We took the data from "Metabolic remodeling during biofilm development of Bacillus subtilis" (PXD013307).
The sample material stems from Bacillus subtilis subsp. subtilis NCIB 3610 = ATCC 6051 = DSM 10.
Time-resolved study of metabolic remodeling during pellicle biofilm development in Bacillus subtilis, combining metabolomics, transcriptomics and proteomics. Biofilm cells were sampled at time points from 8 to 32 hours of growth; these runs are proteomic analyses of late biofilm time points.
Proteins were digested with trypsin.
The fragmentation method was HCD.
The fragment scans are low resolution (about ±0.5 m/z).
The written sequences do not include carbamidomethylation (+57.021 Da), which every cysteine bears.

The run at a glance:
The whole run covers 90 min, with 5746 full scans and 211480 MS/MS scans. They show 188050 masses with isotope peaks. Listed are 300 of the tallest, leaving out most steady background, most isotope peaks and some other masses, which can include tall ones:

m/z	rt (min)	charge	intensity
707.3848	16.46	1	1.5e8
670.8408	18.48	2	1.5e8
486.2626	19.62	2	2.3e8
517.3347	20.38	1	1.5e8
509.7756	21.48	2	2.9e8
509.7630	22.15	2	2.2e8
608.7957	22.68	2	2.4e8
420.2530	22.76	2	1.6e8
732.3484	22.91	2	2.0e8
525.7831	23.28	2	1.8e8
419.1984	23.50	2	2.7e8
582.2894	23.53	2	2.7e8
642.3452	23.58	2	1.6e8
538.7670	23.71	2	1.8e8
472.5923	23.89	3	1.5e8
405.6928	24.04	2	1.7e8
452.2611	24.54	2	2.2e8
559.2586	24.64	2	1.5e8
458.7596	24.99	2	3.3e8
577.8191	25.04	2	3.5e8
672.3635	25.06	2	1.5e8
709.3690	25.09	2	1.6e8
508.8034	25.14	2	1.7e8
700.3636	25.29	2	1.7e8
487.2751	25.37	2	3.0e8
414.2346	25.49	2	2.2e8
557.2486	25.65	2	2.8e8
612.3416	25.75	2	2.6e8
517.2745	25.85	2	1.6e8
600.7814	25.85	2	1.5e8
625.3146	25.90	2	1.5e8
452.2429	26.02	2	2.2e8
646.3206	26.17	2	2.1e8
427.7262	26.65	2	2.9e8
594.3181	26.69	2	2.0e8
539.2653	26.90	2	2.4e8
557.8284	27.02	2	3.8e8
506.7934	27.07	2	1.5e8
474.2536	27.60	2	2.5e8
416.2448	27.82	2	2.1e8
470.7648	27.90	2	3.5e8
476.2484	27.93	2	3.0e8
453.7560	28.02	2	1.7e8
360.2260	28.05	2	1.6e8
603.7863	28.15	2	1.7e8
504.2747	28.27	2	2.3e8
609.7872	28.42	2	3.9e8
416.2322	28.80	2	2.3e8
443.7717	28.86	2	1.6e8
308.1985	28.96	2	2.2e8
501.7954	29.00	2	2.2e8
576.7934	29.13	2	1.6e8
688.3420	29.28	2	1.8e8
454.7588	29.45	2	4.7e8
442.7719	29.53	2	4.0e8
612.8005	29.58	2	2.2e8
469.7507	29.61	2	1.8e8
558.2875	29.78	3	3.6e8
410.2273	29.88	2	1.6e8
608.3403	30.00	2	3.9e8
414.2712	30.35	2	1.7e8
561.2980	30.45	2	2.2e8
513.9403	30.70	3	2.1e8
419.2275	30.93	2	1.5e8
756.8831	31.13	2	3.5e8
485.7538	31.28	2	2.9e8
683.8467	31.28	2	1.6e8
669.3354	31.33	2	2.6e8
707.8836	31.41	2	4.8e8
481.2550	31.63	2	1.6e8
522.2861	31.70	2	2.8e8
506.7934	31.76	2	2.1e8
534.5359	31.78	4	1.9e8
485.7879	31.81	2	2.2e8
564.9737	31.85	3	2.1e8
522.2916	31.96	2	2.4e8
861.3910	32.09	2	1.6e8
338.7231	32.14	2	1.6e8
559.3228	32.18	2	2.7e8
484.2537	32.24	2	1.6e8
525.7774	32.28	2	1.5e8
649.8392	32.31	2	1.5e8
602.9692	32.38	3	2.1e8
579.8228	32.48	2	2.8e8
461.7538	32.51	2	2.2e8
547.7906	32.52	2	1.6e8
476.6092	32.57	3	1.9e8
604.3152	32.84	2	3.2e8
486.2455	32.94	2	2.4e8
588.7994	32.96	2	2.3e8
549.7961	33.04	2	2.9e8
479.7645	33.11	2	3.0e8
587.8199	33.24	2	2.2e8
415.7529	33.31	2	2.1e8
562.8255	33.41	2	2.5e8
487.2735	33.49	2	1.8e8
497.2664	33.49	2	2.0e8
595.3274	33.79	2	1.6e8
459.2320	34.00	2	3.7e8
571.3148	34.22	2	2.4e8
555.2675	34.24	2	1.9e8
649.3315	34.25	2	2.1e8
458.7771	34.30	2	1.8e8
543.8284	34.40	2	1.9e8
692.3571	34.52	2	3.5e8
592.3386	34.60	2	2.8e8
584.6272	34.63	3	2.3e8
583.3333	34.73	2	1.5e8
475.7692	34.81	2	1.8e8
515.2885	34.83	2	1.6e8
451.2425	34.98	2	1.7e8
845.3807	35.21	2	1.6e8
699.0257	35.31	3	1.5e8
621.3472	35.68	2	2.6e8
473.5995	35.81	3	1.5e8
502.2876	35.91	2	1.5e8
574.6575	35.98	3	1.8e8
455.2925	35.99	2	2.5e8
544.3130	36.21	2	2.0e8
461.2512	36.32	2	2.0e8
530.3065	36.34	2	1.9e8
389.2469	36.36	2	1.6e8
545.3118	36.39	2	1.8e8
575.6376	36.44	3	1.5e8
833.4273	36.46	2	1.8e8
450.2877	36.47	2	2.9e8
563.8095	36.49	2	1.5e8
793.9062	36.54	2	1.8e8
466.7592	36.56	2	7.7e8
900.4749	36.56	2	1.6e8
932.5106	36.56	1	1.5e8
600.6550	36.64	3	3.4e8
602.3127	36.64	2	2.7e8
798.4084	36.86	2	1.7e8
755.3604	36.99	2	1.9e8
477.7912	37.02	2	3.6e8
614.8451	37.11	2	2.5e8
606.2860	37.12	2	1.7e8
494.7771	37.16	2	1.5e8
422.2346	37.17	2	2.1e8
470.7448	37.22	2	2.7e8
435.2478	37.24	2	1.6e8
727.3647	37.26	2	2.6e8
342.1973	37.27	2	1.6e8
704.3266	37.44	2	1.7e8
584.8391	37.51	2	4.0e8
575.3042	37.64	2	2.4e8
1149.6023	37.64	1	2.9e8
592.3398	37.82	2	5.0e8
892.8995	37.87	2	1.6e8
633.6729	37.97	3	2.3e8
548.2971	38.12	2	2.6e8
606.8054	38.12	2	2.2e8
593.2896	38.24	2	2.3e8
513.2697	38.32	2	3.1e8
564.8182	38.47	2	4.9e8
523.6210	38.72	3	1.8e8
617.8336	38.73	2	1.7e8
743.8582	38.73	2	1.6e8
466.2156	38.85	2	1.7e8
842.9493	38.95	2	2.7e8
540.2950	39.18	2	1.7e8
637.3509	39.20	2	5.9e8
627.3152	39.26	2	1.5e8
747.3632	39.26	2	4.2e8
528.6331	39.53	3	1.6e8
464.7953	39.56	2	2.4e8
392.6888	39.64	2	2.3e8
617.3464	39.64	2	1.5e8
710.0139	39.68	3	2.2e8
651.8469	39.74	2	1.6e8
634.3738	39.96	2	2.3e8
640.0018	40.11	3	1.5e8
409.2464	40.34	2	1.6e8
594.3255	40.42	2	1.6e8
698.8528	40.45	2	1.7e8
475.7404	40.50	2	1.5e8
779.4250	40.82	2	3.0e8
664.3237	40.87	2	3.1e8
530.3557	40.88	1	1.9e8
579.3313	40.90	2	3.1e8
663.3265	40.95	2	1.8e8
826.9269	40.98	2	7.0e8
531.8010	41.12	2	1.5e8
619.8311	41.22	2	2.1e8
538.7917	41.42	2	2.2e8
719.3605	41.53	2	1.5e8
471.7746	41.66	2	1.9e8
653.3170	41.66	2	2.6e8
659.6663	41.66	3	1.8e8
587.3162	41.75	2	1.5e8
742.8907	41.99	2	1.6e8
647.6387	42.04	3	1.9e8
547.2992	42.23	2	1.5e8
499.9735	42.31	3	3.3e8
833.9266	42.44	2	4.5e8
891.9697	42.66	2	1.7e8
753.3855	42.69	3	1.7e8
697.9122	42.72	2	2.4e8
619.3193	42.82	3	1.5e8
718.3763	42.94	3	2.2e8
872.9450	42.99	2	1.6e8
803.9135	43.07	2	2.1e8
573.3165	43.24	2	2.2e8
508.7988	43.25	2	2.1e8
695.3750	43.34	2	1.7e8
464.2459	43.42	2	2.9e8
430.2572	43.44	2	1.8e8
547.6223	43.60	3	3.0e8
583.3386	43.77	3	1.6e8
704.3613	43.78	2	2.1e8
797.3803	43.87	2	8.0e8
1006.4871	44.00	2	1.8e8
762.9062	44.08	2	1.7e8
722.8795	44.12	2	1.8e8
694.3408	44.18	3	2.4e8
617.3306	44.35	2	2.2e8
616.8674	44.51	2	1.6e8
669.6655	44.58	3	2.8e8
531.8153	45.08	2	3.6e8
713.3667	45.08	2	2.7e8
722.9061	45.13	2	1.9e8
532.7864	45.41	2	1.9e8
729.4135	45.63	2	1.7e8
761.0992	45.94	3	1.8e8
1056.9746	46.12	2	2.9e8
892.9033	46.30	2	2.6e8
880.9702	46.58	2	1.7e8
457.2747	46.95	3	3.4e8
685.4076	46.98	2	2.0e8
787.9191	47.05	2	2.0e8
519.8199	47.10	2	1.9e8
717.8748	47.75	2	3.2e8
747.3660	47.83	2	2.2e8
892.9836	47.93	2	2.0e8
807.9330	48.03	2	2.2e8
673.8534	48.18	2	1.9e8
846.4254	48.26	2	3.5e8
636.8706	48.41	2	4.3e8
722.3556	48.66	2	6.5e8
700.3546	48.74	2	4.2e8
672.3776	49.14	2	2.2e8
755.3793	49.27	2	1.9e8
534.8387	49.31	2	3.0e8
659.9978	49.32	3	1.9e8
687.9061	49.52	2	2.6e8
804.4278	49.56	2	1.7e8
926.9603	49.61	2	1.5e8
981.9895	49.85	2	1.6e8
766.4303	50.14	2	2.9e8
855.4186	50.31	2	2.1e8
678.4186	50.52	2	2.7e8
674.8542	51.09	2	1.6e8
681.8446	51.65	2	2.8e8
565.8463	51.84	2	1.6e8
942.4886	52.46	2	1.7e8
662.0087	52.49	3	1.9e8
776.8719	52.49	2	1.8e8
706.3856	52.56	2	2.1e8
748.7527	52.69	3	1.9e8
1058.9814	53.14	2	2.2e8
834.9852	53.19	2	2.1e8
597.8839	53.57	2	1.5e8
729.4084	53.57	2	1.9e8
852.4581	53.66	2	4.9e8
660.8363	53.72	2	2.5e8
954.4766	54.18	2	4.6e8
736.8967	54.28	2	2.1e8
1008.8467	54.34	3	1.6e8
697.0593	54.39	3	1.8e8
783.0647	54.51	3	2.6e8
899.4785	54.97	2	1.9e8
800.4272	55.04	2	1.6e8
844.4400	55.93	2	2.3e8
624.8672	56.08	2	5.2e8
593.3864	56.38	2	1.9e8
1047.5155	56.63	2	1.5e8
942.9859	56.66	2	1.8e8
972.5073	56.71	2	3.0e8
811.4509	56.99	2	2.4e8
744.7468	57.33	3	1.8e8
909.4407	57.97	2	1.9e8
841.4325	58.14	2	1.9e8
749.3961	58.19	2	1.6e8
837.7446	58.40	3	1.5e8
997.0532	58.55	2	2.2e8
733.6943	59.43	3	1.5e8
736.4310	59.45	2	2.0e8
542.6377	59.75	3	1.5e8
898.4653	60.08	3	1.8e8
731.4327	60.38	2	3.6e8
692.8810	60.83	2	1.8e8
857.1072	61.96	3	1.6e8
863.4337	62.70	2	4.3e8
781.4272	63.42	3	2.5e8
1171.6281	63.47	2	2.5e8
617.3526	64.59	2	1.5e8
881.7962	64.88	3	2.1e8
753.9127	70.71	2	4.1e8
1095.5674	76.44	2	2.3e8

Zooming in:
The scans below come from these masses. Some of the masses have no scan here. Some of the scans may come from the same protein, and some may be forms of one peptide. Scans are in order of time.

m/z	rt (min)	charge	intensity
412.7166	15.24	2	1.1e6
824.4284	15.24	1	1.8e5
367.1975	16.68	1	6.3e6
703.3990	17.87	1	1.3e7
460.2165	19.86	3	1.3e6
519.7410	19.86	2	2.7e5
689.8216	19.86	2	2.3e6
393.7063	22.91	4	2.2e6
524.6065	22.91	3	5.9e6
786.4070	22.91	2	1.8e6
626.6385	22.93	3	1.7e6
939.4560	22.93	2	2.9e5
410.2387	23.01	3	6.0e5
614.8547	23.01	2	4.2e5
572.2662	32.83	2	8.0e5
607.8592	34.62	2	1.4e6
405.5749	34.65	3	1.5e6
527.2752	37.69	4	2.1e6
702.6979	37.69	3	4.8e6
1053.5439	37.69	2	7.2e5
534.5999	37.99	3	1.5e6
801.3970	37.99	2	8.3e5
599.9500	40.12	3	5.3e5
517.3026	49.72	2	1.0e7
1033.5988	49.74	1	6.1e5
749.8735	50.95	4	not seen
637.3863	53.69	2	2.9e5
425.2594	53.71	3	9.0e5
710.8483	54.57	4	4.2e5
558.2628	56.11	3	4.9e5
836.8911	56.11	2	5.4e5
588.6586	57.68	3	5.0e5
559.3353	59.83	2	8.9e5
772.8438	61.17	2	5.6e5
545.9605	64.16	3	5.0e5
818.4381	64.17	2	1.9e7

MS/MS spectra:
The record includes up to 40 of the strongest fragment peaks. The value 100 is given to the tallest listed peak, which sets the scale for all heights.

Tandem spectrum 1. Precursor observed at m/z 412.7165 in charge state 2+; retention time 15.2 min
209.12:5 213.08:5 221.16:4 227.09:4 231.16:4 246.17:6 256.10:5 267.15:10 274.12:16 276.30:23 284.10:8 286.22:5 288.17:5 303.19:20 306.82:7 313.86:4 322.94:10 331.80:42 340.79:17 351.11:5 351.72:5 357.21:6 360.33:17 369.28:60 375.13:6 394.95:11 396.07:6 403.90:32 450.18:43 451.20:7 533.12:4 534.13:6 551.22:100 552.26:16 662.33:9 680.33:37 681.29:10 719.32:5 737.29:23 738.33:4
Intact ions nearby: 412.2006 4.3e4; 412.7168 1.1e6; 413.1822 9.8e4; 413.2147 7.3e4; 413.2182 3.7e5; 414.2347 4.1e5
Proposed peptide: SGETFKR 99%
From: Uncharacterized metallophosphoesterase-like protein YydB (yydB, Q45600)
Peaks accounted for: 246.17 = a3; 256.10 = b3-H2O; 267.15 = y4-H2O++; 274.12 = b3; 276.30 = y4++; 286.22 = y2-NH3; 303.19 = y2; 331.80 = y5-H2O++; 340.79 = y5++; 357.21 = b4-H2O; 360.33 = y6-H2O++; 369.28 = y6++; 375.13 = b4; 403.90 = prec-H2O++; 450.18 = y3; 451.20 = y3 iso1; 551.22 = y4; 552.26 = y4 iso1; 662.33 = y5-H2O; 680.33 = y5; 681.29 = y5 iso1; 719.32 = y6-H2O; 737.29 = y6; 738.33 = y6 iso1

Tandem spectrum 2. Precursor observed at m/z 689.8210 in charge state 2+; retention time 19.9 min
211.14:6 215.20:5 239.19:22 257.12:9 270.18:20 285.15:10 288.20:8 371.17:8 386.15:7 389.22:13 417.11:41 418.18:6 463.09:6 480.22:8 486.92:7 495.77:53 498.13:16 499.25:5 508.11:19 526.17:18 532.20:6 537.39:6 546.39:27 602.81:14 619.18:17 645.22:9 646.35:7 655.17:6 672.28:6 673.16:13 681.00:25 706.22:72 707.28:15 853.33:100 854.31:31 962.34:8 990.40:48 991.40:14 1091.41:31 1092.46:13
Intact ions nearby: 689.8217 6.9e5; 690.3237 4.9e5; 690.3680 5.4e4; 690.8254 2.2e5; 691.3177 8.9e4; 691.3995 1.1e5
Proposed peptide: SSITHFSSDQNR 99%
From: Uncharacterized protein YddK (yddK, P96648)
Peaks accounted for: 270.18 = b3-H2O; 288.20 = b3; 371.17 = b4-H2O; 389.22 = b4; 417.11 = y3; 418.18 = y3 iso1; 495.77 = y8++; 498.13 = a5; 508.11 = b5-H2O; 526.17 = b5; 532.20 = y4; 546.39 = y9++; 602.81 = y10++ or b11++; 619.18 = y5; 645.22 = a6; 655.17 = b6-H2O; 673.16 = b6; 681.00 = prec-H2O++; 706.22 = y6; 707.28 = y6 iso1; 853.33 = y7; 854.31 = y7 iso1; 962.34 = b9; 990.40 = y8; 991.40 = y8 iso1; 1091.41 = y9; 1092.46 = y9 iso1

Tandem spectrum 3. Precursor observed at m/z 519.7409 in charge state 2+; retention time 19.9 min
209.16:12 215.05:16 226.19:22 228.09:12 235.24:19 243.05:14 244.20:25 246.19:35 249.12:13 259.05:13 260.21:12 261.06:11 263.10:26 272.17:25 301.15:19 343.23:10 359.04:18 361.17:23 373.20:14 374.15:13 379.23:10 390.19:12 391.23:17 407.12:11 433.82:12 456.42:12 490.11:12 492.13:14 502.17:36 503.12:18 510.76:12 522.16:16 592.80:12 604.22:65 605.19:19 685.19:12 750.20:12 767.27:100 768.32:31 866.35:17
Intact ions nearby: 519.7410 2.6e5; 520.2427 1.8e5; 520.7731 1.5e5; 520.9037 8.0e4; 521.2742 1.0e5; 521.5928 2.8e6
Proposed peptide: GDVYNEDVK 99%
From: Uncharacterized metallophosphoesterase-like protein YydB (yydB, Q45600)
Peaks accounted for: 228.09 = y2-H2O; 246.19 = y2; 272.17 = b3; 361.17 = y3; 407.12 = a4; 433.82 = y7++; 490.11 = y4; 510.76 = prec-H2O++; 604.22 = y5; 605.19 = y5 iso1; 767.27 = y6; 768.32 = y6 iso1; 866.35 = y7

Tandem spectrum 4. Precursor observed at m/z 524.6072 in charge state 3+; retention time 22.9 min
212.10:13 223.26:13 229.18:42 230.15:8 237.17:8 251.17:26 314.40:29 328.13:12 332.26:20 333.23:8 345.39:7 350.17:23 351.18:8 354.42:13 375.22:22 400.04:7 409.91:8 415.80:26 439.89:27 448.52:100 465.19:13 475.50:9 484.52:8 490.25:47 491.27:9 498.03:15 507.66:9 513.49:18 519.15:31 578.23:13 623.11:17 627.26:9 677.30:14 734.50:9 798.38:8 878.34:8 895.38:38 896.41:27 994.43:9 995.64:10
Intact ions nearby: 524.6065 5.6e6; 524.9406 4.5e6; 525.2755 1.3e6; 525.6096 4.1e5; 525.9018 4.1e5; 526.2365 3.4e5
Proposed peptide: NNVHLVPGNHDISR 99%
From: Uncharacterized metallophosphoesterase-like protein YydB (yydB, Q45600)
Peaks accounted for: 212.10 = b2-NH3; 229.18 = b2; 314.40 = y5++; 328.13 = b3; 332.26 = y9+++; 375.22 = y3; 448.52 = y8++ or y12+++; 465.19 = b4; 490.25 = y4; 491.27 = y4 iso1; 498.03 = y9++; 578.23 = b5; 623.11 = y11++; 627.26 = y5; 677.30 = b6; 798.38 = y7; 878.34 = y8-NH3; 895.38 = y8; 896.41 = y8 iso1; 994.43 = y9

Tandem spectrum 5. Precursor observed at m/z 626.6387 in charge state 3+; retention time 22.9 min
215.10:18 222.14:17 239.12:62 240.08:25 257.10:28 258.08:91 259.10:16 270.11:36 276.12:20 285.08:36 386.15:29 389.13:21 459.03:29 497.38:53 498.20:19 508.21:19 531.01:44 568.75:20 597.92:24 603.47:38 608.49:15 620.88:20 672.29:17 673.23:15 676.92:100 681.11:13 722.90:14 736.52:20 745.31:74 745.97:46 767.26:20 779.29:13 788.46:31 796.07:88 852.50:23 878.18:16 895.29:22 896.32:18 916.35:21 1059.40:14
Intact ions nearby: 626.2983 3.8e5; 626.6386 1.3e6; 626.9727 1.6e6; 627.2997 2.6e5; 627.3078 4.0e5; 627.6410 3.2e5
Proposed peptide: SSITHFSSDQNRELEK 99%
From: Uncharacterized protein YddK (yddK, P96648)
Peaks accounted for: 258.08 = y2-H2O; 270.11 = b3-H2O; 276.12 = y2; 389.13 = y3 or b4; 497.38 = y12+++ or b13+++; 508.21 = b5-H2O; 531.01 = y13+++; 568.75 = y14+++; 597.92 = y15+++; 603.47 = y10++; 620.88 = prec-H2O+++; 672.29 = b12-NH3++ or b12-H2O++; 676.92 = y11++; 681.11 = b12++; 736.52 = b13-H2O++ or y12-H2O++; 745.31 = y12++ or b13++; 788.46 = y6; 796.07 = y13++; 852.50 = y14++; 916.35 = y7

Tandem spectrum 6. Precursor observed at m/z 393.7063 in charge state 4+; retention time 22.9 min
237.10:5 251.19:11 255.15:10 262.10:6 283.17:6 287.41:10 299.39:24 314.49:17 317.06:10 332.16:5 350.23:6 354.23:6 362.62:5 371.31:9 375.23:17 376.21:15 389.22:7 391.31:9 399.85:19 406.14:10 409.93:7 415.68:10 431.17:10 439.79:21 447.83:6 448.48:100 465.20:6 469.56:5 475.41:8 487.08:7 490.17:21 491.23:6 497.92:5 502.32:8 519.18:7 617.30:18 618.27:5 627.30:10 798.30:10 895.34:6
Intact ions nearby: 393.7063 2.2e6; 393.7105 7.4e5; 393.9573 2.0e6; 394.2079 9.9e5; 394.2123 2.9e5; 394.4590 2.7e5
The same neutral mass as scan 4, at another charge and at about the same time. The peaks in common include that scan's b4, y3, y4, y5, y7, y8 and y9++.
Proposed peptide: NNVHLVPGNHDISR 99%
From: Uncharacterized metallophosphoesterase-like protein YydB (yydB, Q45600)
Peaks accounted for: 262.10 = y2; 299.39 = y8+++; 371.31 = y6++; 375.23 = y3; 389.22 = prec-H2O++++; 399.85 = y7++; 415.68 = y11+++; 448.48 = y8++; 465.20 = b4; 490.17 = y4; 491.23 = y4 iso1; 497.92 = y9++; 627.30 = y5; 798.30 = y7; 895.34 = y8

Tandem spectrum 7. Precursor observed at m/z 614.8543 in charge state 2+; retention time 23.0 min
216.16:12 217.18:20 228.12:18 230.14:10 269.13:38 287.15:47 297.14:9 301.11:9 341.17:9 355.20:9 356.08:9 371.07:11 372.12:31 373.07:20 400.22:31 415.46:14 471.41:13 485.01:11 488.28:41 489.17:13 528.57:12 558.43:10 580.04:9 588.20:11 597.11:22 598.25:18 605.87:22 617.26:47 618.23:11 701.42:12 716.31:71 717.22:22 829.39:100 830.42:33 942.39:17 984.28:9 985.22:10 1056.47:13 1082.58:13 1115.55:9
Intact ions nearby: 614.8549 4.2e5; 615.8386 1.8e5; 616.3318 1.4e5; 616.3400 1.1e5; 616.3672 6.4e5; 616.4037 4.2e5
Proposed peptide: ATNILVEGQRK 99%
From: Uncharacterized metallophosphoesterase-like protein YydB (yydB, Q45600)
Peaks accounted for: 269.13 = b3-H2O; 287.15 = b3; 372.12 = a4; 400.22 = b4; 415.46 = y7++; 488.28 = y4; 489.17 = y4 iso1; 605.87 = prec-H2O++; 617.26 = y5; 618.23 = y5 iso1; 716.31 = y6; 717.22 = y6 iso1; 829.39 = y7; 830.42 = y7 iso1; 942.39 = y8; 1056.47 = y9; 1082.58 = b10

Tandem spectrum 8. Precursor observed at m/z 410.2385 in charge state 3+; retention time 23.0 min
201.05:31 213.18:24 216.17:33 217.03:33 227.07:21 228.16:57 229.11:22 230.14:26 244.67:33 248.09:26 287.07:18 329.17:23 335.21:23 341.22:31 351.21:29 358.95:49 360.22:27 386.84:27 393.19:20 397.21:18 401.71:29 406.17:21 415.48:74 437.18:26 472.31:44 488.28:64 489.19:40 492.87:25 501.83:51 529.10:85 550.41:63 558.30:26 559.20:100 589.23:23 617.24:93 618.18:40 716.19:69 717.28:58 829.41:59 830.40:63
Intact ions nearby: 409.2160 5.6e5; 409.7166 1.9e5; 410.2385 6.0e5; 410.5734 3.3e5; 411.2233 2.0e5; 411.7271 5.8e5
Same neutral mass as scan 7, at another charge and at about the same time. The peaks in common include that scan's b3, y4, y5, y6, y7 and y7++.
Proposed peptide: ATNILVEGQRK 99%
From: Uncharacterized metallophosphoesterase-like protein YydB (yydB, Q45600)
Peaks accounted for: 216.17 = y3++; 244.67 = y4++; 248.09 = b5-H2O++; 287.07 = b3; 358.95 = y6++; 386.84 = y10+++; 406.17 = y7-H2O++; 415.48 = y7++; 488.28 = y4; 529.10 = y9++; 617.24 = y5; 618.18 = y5 iso1; 716.19 = y6; 829.41 = y7

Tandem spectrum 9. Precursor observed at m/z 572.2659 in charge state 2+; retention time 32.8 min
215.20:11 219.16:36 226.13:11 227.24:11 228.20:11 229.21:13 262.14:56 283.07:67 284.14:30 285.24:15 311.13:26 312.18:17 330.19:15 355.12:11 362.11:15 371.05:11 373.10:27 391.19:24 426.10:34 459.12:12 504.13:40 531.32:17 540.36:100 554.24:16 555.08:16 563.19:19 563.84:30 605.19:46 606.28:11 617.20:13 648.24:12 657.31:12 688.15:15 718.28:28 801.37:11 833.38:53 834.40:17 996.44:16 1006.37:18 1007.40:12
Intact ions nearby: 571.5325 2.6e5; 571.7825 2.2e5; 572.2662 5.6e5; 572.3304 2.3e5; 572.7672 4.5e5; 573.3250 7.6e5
Proposed peptide: M[+15.9949]YDLTLEDK 99%
From: Uncharacterized protein YddK (yddK, P96648)
Peaks accounted for: 262.14 = y2; 283.07 = a2; 311.13 = b2; 373.10 = y3-H2O; 391.19 = y3; 426.10 = b3; 504.13 = y4; 563.19 = prec-H2O++; 605.19 = y5; 606.28 = y5 iso1; 718.28 = y6; 833.38 = y7; 834.40 = y7 iso1; 996.44 = y8

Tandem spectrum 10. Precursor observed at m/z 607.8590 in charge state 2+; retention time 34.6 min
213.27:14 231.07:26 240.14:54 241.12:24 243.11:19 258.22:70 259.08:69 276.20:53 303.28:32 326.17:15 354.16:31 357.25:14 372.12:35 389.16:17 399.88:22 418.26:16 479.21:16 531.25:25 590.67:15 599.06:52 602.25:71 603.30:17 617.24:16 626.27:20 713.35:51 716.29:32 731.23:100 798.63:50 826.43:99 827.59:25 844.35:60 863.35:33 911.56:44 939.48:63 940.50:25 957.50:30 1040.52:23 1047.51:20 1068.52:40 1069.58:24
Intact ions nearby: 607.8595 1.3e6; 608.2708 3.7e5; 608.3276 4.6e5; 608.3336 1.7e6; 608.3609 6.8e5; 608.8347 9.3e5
Proposed peptide: INRLESLIEK 99%
From: Uncharacterized metallophosphoesterase-like protein YydB (yydB, Q45600)
Peaks accounted for: 276.20 = y2; 357.25 = b6++; 389.16 = y3; 479.21 = b4-H2O; 599.06 = prec-H2O++; 626.27 = b5; 713.35 = b6; 826.43 = b7; 827.59 = b7 iso1; 939.48 = b8; 940.50 = b8 iso1; 1068.52 = b9; 1069.58 = b9 iso1

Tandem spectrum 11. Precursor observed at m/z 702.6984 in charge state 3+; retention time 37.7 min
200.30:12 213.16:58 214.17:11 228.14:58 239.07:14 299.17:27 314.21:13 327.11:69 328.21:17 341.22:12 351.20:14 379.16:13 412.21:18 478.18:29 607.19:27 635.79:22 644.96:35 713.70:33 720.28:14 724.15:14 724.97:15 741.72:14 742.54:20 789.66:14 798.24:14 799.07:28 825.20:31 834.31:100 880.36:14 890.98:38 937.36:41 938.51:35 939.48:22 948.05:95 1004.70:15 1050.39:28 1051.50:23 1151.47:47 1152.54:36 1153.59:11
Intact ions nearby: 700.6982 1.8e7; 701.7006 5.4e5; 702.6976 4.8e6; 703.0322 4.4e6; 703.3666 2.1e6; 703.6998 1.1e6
Proposed peptide: VLNIAIGHHTLGCIESSER 99%
From: Uncharacterized metallophosphoesterase-like protein YydB (yydB, Q45600)
Peaks accounted for: 213.16 = b2; 299.17 = a3; 327.11 = b3; 341.22 = b7++; 412.21 = a4; 478.18 = y4; 607.19 = y5; 635.79 = y11-H2O++; 644.96 = y11++; 713.70 = y12++; 720.28 = y6; 798.24 = y14++; 834.31 = y15++; 880.36 = y7; 937.36 = y8; 1050.39 = y9; 1051.50 = y9 iso1; 1151.47 = y10; 1152.54 = y10 iso1

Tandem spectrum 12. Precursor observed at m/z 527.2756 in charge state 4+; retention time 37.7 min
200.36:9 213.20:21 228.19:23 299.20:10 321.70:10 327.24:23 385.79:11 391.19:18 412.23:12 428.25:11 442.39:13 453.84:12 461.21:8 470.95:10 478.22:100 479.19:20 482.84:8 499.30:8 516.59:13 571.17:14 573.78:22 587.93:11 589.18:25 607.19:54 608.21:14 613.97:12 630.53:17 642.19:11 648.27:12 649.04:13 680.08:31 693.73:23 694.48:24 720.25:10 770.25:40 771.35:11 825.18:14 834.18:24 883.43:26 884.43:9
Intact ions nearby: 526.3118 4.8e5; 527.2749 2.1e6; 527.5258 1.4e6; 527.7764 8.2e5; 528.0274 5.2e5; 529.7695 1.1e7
Same neutral mass as scan 11, in a different charge state and at about the same time. The peaks in common include scan 11's b2, b3, y4, y5, y6 and y15++.
Proposed peptide: VLNIAIGHHTLGCIESSER 90%
From: Uncharacterized metallophosphoesterase-like protein YydB (yydB, Q45600)
Peaks accounted for: 213.20 = b2; 299.20 = a3; 327.24 = b3; 391.19 = y3; 461.21 = y4-NH3; 478.22 = y4; 479.19 = y4 iso1; 607.19 = y5; 608.21 = y5 iso1; 613.97 = b12++; 720.25 = y6; 834.18 = y15++

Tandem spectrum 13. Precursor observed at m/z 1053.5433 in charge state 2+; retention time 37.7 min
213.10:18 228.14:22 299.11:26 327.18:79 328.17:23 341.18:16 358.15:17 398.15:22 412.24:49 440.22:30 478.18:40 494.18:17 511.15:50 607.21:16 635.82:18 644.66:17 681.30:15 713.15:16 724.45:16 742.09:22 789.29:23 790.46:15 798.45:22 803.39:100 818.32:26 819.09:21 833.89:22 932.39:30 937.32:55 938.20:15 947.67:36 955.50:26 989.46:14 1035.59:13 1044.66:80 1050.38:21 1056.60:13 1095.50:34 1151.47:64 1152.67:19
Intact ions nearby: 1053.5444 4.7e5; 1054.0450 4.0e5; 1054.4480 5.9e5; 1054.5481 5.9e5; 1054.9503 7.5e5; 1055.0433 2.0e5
Same neutral mass as scan 12, at another charge and at about the same time. Recurring here: scan 12's b2, b3, y4, y5 and y15++.
Proposed peptide: VLNIAIGHHTLGCIESSER 99%
From: Uncharacterized metallophosphoesterase-like protein YydB (yydB, Q45600)
Peaks accounted for: 213.10 = b2; 299.11 = a3; 327.18 = b3; 412.24 = a4; 440.22 = b4; 478.18 = y4; 494.18 = b5-NH3; 511.15 = b5; 607.21 = y5; 635.82 = y11-H2O++; 644.66 = y11++; 681.30 = b7; 789.29 = y14-H2O++; 798.45 = y14++; 818.32 = b8; 833.89 = y15++; 937.32 = y8; 938.20 = y8 iso1; 947.67 = y17++; 955.50 = b9; 1044.66 = prec-H2O++; 1050.38 = y9; 1056.60 = b10; 1151.47 = y10; 1152.67 = y10 iso1

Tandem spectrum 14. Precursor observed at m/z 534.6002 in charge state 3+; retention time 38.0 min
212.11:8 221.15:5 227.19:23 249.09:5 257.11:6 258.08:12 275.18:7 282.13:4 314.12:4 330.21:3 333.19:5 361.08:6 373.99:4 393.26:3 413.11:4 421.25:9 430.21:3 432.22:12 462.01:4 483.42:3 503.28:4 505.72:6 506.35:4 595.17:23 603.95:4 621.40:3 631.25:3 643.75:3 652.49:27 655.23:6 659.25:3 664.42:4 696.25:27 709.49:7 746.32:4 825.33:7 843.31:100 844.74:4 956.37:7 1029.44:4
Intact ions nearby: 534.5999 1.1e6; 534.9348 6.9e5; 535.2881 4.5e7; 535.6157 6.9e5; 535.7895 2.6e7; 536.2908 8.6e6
Proposed peptide: SPNPSEMLDKLDQK 99%
From: Uncharacterized metallophosphoesterase-like protein YydB (yydB, Q45600)
Peaks accounted for: 258.08 = y2-NH3; 275.18 = y2; 282.13 = b3-NH3; 421.25 = y7-H2O++; 430.21 = y7++; 503.28 = y4; 595.17 = b6-NH3 or y10-H2O++; 603.95 = y10++; 631.25 = y5; 652.49 = y11++; 664.42 = b12++; 709.49 = y12++; 746.32 = y6

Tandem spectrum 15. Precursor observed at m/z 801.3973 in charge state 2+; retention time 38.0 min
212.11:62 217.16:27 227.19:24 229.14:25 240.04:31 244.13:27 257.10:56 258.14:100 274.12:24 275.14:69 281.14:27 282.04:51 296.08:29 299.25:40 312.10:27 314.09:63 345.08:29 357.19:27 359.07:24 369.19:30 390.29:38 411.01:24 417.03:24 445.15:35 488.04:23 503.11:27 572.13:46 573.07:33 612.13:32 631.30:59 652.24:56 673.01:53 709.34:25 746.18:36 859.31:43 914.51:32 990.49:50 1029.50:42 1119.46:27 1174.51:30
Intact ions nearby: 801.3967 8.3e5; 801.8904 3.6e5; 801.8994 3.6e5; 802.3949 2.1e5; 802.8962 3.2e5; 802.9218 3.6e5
The same neutral mass as scan 14, at another charge and at about the same time. Recurring here: scan 14's y2, y4, y5, y6, y11++ and y12++.
Proposed peptide: SPNPSEMLDKLDQK 99%
From: Uncharacterized metallophosphoesterase-like protein YydB (yydB, Q45600)
Peaks accounted for: 257.10 = y2-H2O; 275.14 = y2; 281.14 = b3-H2O; 282.04 = b3-NH3; 299.25 = b3; 390.29 = y3; 503.11 = y4; 612.13 = b6; 631.30 = y5; 652.24 = y11++; 709.34 = y12++; 746.18 = y6; 859.31 = y7; 990.49 = y8; 1119.46 = y9

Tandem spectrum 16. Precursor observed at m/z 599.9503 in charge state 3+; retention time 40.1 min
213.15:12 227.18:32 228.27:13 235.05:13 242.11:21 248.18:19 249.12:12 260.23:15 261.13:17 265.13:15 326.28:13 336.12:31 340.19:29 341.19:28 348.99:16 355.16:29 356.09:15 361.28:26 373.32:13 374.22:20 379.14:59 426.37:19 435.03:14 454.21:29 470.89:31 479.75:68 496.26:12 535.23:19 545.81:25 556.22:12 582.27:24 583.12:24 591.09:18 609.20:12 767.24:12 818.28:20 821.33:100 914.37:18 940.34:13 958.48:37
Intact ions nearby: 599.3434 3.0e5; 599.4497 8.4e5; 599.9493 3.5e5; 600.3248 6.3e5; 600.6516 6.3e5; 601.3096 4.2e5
Proposed peptide: YPEEDLHFLYQSEK 90%
From: Uncharacterized metallophosphoesterase-like protein YydB (yydB, Q45600)
Peaks accounted for: 261.13 = b2; 545.81 = y13+++; 767.24 = y6; 914.37 = y7

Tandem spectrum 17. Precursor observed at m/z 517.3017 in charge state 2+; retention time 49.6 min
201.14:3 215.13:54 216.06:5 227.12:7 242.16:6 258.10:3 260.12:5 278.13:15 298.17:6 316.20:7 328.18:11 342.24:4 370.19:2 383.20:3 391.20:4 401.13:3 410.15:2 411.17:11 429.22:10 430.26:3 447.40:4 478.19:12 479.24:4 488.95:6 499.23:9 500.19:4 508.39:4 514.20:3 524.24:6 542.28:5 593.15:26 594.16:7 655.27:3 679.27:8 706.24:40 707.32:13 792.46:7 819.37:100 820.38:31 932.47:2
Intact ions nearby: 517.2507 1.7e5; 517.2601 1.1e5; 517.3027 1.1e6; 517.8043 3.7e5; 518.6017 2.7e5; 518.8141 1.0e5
Proposed peptide: TLLIDSIMK 99%
From: Uncharacterized metallophosphoesterase-like protein YydB (yydB, Q45600)
Peaks accounted for: 215.13 = b2; 260.12 = y2-H2O; 278.13 = y2; 328.18 = b3; 391.20 = y3; 410.15 = y7++; 478.19 = y4; 479.24 = y4 iso1; 508.39 = prec-H2O++; 593.15 = y5; 594.16 = y5 iso1; 706.24 = y6; 707.32 = y6 iso1; 819.37 = y7; 820.38 = y7 iso1; 932.47 = y8

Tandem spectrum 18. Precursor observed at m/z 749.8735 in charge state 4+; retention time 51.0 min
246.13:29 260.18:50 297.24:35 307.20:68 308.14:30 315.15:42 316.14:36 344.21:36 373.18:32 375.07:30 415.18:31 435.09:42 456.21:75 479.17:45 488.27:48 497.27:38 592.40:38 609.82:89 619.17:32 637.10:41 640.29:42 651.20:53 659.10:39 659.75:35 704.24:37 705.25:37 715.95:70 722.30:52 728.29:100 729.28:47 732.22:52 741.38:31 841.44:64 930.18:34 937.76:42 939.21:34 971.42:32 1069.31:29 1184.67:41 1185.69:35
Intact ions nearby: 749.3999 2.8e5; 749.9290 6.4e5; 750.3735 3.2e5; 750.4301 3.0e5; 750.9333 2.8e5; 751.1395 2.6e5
Proposed peptide: no reliable match

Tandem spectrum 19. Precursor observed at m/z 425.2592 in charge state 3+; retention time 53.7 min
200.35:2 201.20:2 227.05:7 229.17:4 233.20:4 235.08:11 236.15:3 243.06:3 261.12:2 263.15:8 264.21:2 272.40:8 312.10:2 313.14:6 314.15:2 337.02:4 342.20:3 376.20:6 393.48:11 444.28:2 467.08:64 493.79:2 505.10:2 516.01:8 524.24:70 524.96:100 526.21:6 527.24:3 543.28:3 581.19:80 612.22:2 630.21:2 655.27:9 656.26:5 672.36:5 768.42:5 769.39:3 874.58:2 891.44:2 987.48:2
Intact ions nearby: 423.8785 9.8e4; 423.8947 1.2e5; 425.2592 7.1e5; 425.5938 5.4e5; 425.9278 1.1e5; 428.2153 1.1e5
Proposed peptide: LLDFIEVLRR 99%
From: Uncharacterized metallophosphoesterase-like protein YydB (yydB, Q45600)
Peaks accounted for: 227.05 = b2; 272.40 = y4++; 313.14 = y2-H2O; 342.20 = b3; 393.48 = y6++; 444.28 = y3; 467.08 = y7++; 524.24 = y8++; 543.28 = y4; 581.19 = y9++; 655.27 = y5-NH3; 656.26 = y5-NH3 iso1; 672.36 = y5; 768.42 = y6-NH3; 769.39 = y6-NH3 iso1

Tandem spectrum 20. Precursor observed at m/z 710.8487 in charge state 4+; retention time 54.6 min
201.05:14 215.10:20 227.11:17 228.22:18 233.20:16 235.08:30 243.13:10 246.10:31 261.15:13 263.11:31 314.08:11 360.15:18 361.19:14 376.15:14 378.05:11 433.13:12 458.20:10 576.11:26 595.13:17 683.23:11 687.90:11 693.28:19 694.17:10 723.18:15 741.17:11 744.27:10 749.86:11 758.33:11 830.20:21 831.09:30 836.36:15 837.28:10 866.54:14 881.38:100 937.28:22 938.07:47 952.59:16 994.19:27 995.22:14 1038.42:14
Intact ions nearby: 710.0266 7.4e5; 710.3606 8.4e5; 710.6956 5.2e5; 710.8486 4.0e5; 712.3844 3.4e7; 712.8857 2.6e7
Proposed peptide: ESDFDFLLLTGDIAHKGDVYNEDVK 99%
From: Uncharacterized metallophosphoesterase-like protein YydB (yydB, Q45600)
Peaks accounted for: 228.22 = y2-H2O; 246.10 = y2; 314.08 = b3-H2O; 576.11 = b5-H2O; 687.90 = y12++; 723.18 = b6-H2O; 741.17 = b6; 744.27 = y13++; 749.86 = y20+++; 830.20 = y15++; 836.36 = b7-H2O; 837.28 = b7-H2O iso1; 866.54 = y7; 881.38 = y16++; 937.28 = y17++; 994.19 = y18++; 1038.42 = y9

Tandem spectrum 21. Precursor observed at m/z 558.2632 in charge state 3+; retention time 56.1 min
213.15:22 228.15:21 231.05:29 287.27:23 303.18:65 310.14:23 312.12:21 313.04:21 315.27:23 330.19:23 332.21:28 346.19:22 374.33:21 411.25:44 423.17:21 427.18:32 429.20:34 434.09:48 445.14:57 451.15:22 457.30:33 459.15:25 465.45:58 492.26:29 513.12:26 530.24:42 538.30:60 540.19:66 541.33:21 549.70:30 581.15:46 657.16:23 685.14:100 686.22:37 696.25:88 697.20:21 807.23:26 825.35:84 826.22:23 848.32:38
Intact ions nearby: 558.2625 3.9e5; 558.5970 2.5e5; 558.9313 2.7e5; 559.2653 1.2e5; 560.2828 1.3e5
Proposed peptide: KFFDFYEDFMGVK 99%
From: Uncharacterized metallophosphoesterase-like protein YydB (yydB, Q45600)
Peaks accounted for: 228.15 = y2-H2O; 303.18 = y3; 423.17 = b3; 434.09 = y4; 538.30 = b4; 581.15 = y5; 685.14 = b5; 686.22 = b5 iso1; 696.25 = y6; 697.20 = y6 iso1; 825.35 = y7; 826.22 = y7 iso1; 848.32 = b6

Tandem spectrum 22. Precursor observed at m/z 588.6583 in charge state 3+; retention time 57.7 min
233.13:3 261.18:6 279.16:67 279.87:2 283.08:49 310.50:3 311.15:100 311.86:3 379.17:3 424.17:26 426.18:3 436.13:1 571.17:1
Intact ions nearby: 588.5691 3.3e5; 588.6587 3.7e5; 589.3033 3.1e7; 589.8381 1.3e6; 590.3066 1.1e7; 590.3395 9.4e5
Proposed peptide: KAFSLEEPIDLFNLK 60%; or another sequence or form 40%
From: Uncharacterized protein YddK (yddK, P96648), if the peptide is right
Peaks accounted for: 261.18 = y4++

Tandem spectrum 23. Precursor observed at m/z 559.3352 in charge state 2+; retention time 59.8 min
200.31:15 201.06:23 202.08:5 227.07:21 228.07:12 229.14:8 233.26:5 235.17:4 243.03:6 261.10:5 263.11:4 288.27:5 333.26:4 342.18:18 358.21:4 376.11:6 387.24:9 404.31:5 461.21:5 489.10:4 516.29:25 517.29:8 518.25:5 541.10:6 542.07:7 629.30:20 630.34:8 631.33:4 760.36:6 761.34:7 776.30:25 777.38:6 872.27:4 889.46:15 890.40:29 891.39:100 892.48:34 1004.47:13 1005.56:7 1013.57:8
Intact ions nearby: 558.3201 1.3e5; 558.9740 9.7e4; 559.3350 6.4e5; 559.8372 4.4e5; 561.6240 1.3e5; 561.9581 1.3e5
Compared with scan 19, the neutral mass is about 156.10 Da lighter. Shared peaks include scan 19's b2 and b3. Moved by the same mass: scan 19's y3 to 288.27 (y2 here), y4 to 387.24 (y3 here), y5 to 516.29 (y4 here).
Proposed peptide: LLDFIEVLR 99%
From: Uncharacterized metallophosphoesterase-like protein YydB (yydB, Q45600)
Peaks accounted for: 227.07 = b2; 288.27 = y2; 342.18 = b3; 387.24 = y3; 461.21 = a4; 489.10 = b4; 516.29 = y4; 517.29 = y4 iso1; 629.30 = y5; 630.34 = y5 iso1; 776.30 = y6; 777.38 = y6 iso1; 891.39 = y7; 892.48 = y7 iso1; 1004.47 = y8; 1005.56 = y8 iso1

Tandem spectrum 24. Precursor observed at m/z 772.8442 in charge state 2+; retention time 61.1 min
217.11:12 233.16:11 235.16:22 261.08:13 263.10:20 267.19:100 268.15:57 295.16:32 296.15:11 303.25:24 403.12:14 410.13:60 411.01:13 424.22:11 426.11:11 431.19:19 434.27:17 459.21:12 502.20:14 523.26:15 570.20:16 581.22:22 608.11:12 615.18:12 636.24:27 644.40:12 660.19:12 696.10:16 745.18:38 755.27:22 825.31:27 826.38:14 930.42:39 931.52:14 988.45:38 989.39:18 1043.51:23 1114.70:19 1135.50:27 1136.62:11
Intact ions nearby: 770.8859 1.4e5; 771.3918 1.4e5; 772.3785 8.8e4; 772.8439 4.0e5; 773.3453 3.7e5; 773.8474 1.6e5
Against scan 21, the neutral mass is about 128.09 Da lighter. Recurring here: scan 21's y3, y4, y5 and y7. Moved by the same mass: that scan's b3 to 295.16 (b2 here), b4 to 410.13 (b3 here).
Proposed peptide: FFDFYEDFMGVK 99%
From: Uncharacterized metallophosphoesterase-like protein YydB (yydB, Q45600)
Peaks accounted for: 267.19 = a2; 295.16 = b2; 303.25 = y3; 410.13 = b3; 411.01 = b3 iso1; 434.27 = y4; 581.22 = y5; 825.31 = y7; 826.38 = y7 iso1; 988.45 = y8; 989.39 = y8 iso1; 1135.50 = y9; 1136.62 = y9 iso1

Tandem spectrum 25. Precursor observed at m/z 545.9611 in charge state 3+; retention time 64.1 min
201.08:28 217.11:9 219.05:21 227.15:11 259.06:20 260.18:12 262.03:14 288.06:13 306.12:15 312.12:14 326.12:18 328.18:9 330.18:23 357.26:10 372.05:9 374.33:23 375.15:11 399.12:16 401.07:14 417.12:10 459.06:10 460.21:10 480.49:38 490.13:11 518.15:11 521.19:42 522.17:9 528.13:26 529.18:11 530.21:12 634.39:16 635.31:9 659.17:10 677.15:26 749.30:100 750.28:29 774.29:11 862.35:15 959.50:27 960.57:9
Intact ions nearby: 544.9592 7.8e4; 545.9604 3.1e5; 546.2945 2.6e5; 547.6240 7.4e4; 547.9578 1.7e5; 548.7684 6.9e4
Proposed peptide: AFSLEEPIDLFNLK 99%
From: Uncharacterized protein YddK (yddK, P96648)
Peaks accounted for: 201.08 = b2-H2O; 219.05 = b2; 288.06 = b3-H2O; 306.12 = b3; 374.33 = y3; 401.07 = b4-H2O; 480.49 = y8++; 521.19 = y4; 522.17 = y4 iso1; 530.21 = b5-H2O; 634.39 = y5; 659.17 = b6-H2O; 677.15 = b6; 749.30 = y6; 750.28 = y6 iso1; 774.29 = b7; 862.35 = y7; 959.50 = y8; 960.57 = y8 iso1

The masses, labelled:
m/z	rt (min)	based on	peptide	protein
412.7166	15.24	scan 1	SGETFKR	yydB
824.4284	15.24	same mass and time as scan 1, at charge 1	SGETFKR	yydB
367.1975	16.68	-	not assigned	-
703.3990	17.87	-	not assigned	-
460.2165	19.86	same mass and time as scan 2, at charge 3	SSITHFSSDQNR	yddK
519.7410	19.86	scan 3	GDVYNEDVK	yydB
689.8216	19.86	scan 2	SSITHFSSDQNR	yddK
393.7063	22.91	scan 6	NNVHLVPGNHDISR	yydB
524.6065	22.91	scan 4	NNVHLVPGNHDISR	yydB
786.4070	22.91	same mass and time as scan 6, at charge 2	NNVHLVPGNHDISR	yydB
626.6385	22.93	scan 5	SSITHFSSDQNRELEK	yddK
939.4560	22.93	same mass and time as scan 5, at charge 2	SSITHFSSDQNRELEK	yddK
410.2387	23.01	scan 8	ATNILVEGQRK	yydB
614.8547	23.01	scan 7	ATNILVEGQRK	yydB
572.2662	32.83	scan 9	M[+15.9949]YDLTLEDK	yddK
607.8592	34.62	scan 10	INRLESLIEK	yydB
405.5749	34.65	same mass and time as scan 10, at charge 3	INRLESLIEK	yydB
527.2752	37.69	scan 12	VLNIAIGHHTLGCIESSER	yydB
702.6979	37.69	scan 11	VLNIAIGHHTLGCIESSER	yydB
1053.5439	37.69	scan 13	VLNIAIGHHTLGCIESSER	yydB
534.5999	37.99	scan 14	SPNPSEMLDKLDQK	yydB
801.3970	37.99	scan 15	SPNPSEMLDKLDQK	yydB
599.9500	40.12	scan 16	YPEEDLHFLYQSEK	yydB
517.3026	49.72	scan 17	TLLIDSIMK	yydB
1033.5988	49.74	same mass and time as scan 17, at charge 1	TLLIDSIMK	yydB
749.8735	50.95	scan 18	not assigned	-
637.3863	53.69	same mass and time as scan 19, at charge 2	LLDFIEVLRR	yydB
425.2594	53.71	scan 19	LLDFIEVLRR	yydB
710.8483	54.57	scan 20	ESDFDFLLLTGDIAHKGDVYNEDVK	yydB
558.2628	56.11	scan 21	KFFDFYEDFMGVK	yydB
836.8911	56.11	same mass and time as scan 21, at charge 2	KFFDFYEDFMGVK	yydB
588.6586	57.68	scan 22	KAFSLEEPIDLFNLK (uncertain)	yddK, if the peptide is right
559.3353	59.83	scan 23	LLDFIEVLR	yydB
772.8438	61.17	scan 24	FFDFYEDFMGVK	yydB
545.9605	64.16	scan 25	AFSLEEPIDLFNLK	yddK
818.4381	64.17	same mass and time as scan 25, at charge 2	AFSLEEPIDLFNLK	yddK

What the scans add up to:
- Scans 1, 3, 4, 6, 7, 8, 10, 11, 12, 13, 14, 15, 16, 17, 19, 20, 21, 23 and 24: 14 peptides of Uncharacterized metallophosphoesterase-like protein YydB (yydB, Q45600). These scans cover residues 27-61, 76-89, 94-153, 197-215, 314-323 and 373-379 of its 481 residues.
- Scans 2, 5, 9 and 25: 4 peptides of Uncharacterized protein YddK (yddK, P96648). These scans cover residues 99-114, 225-238 and 244-252 of its 266 residues. Scan 22 may belong here too.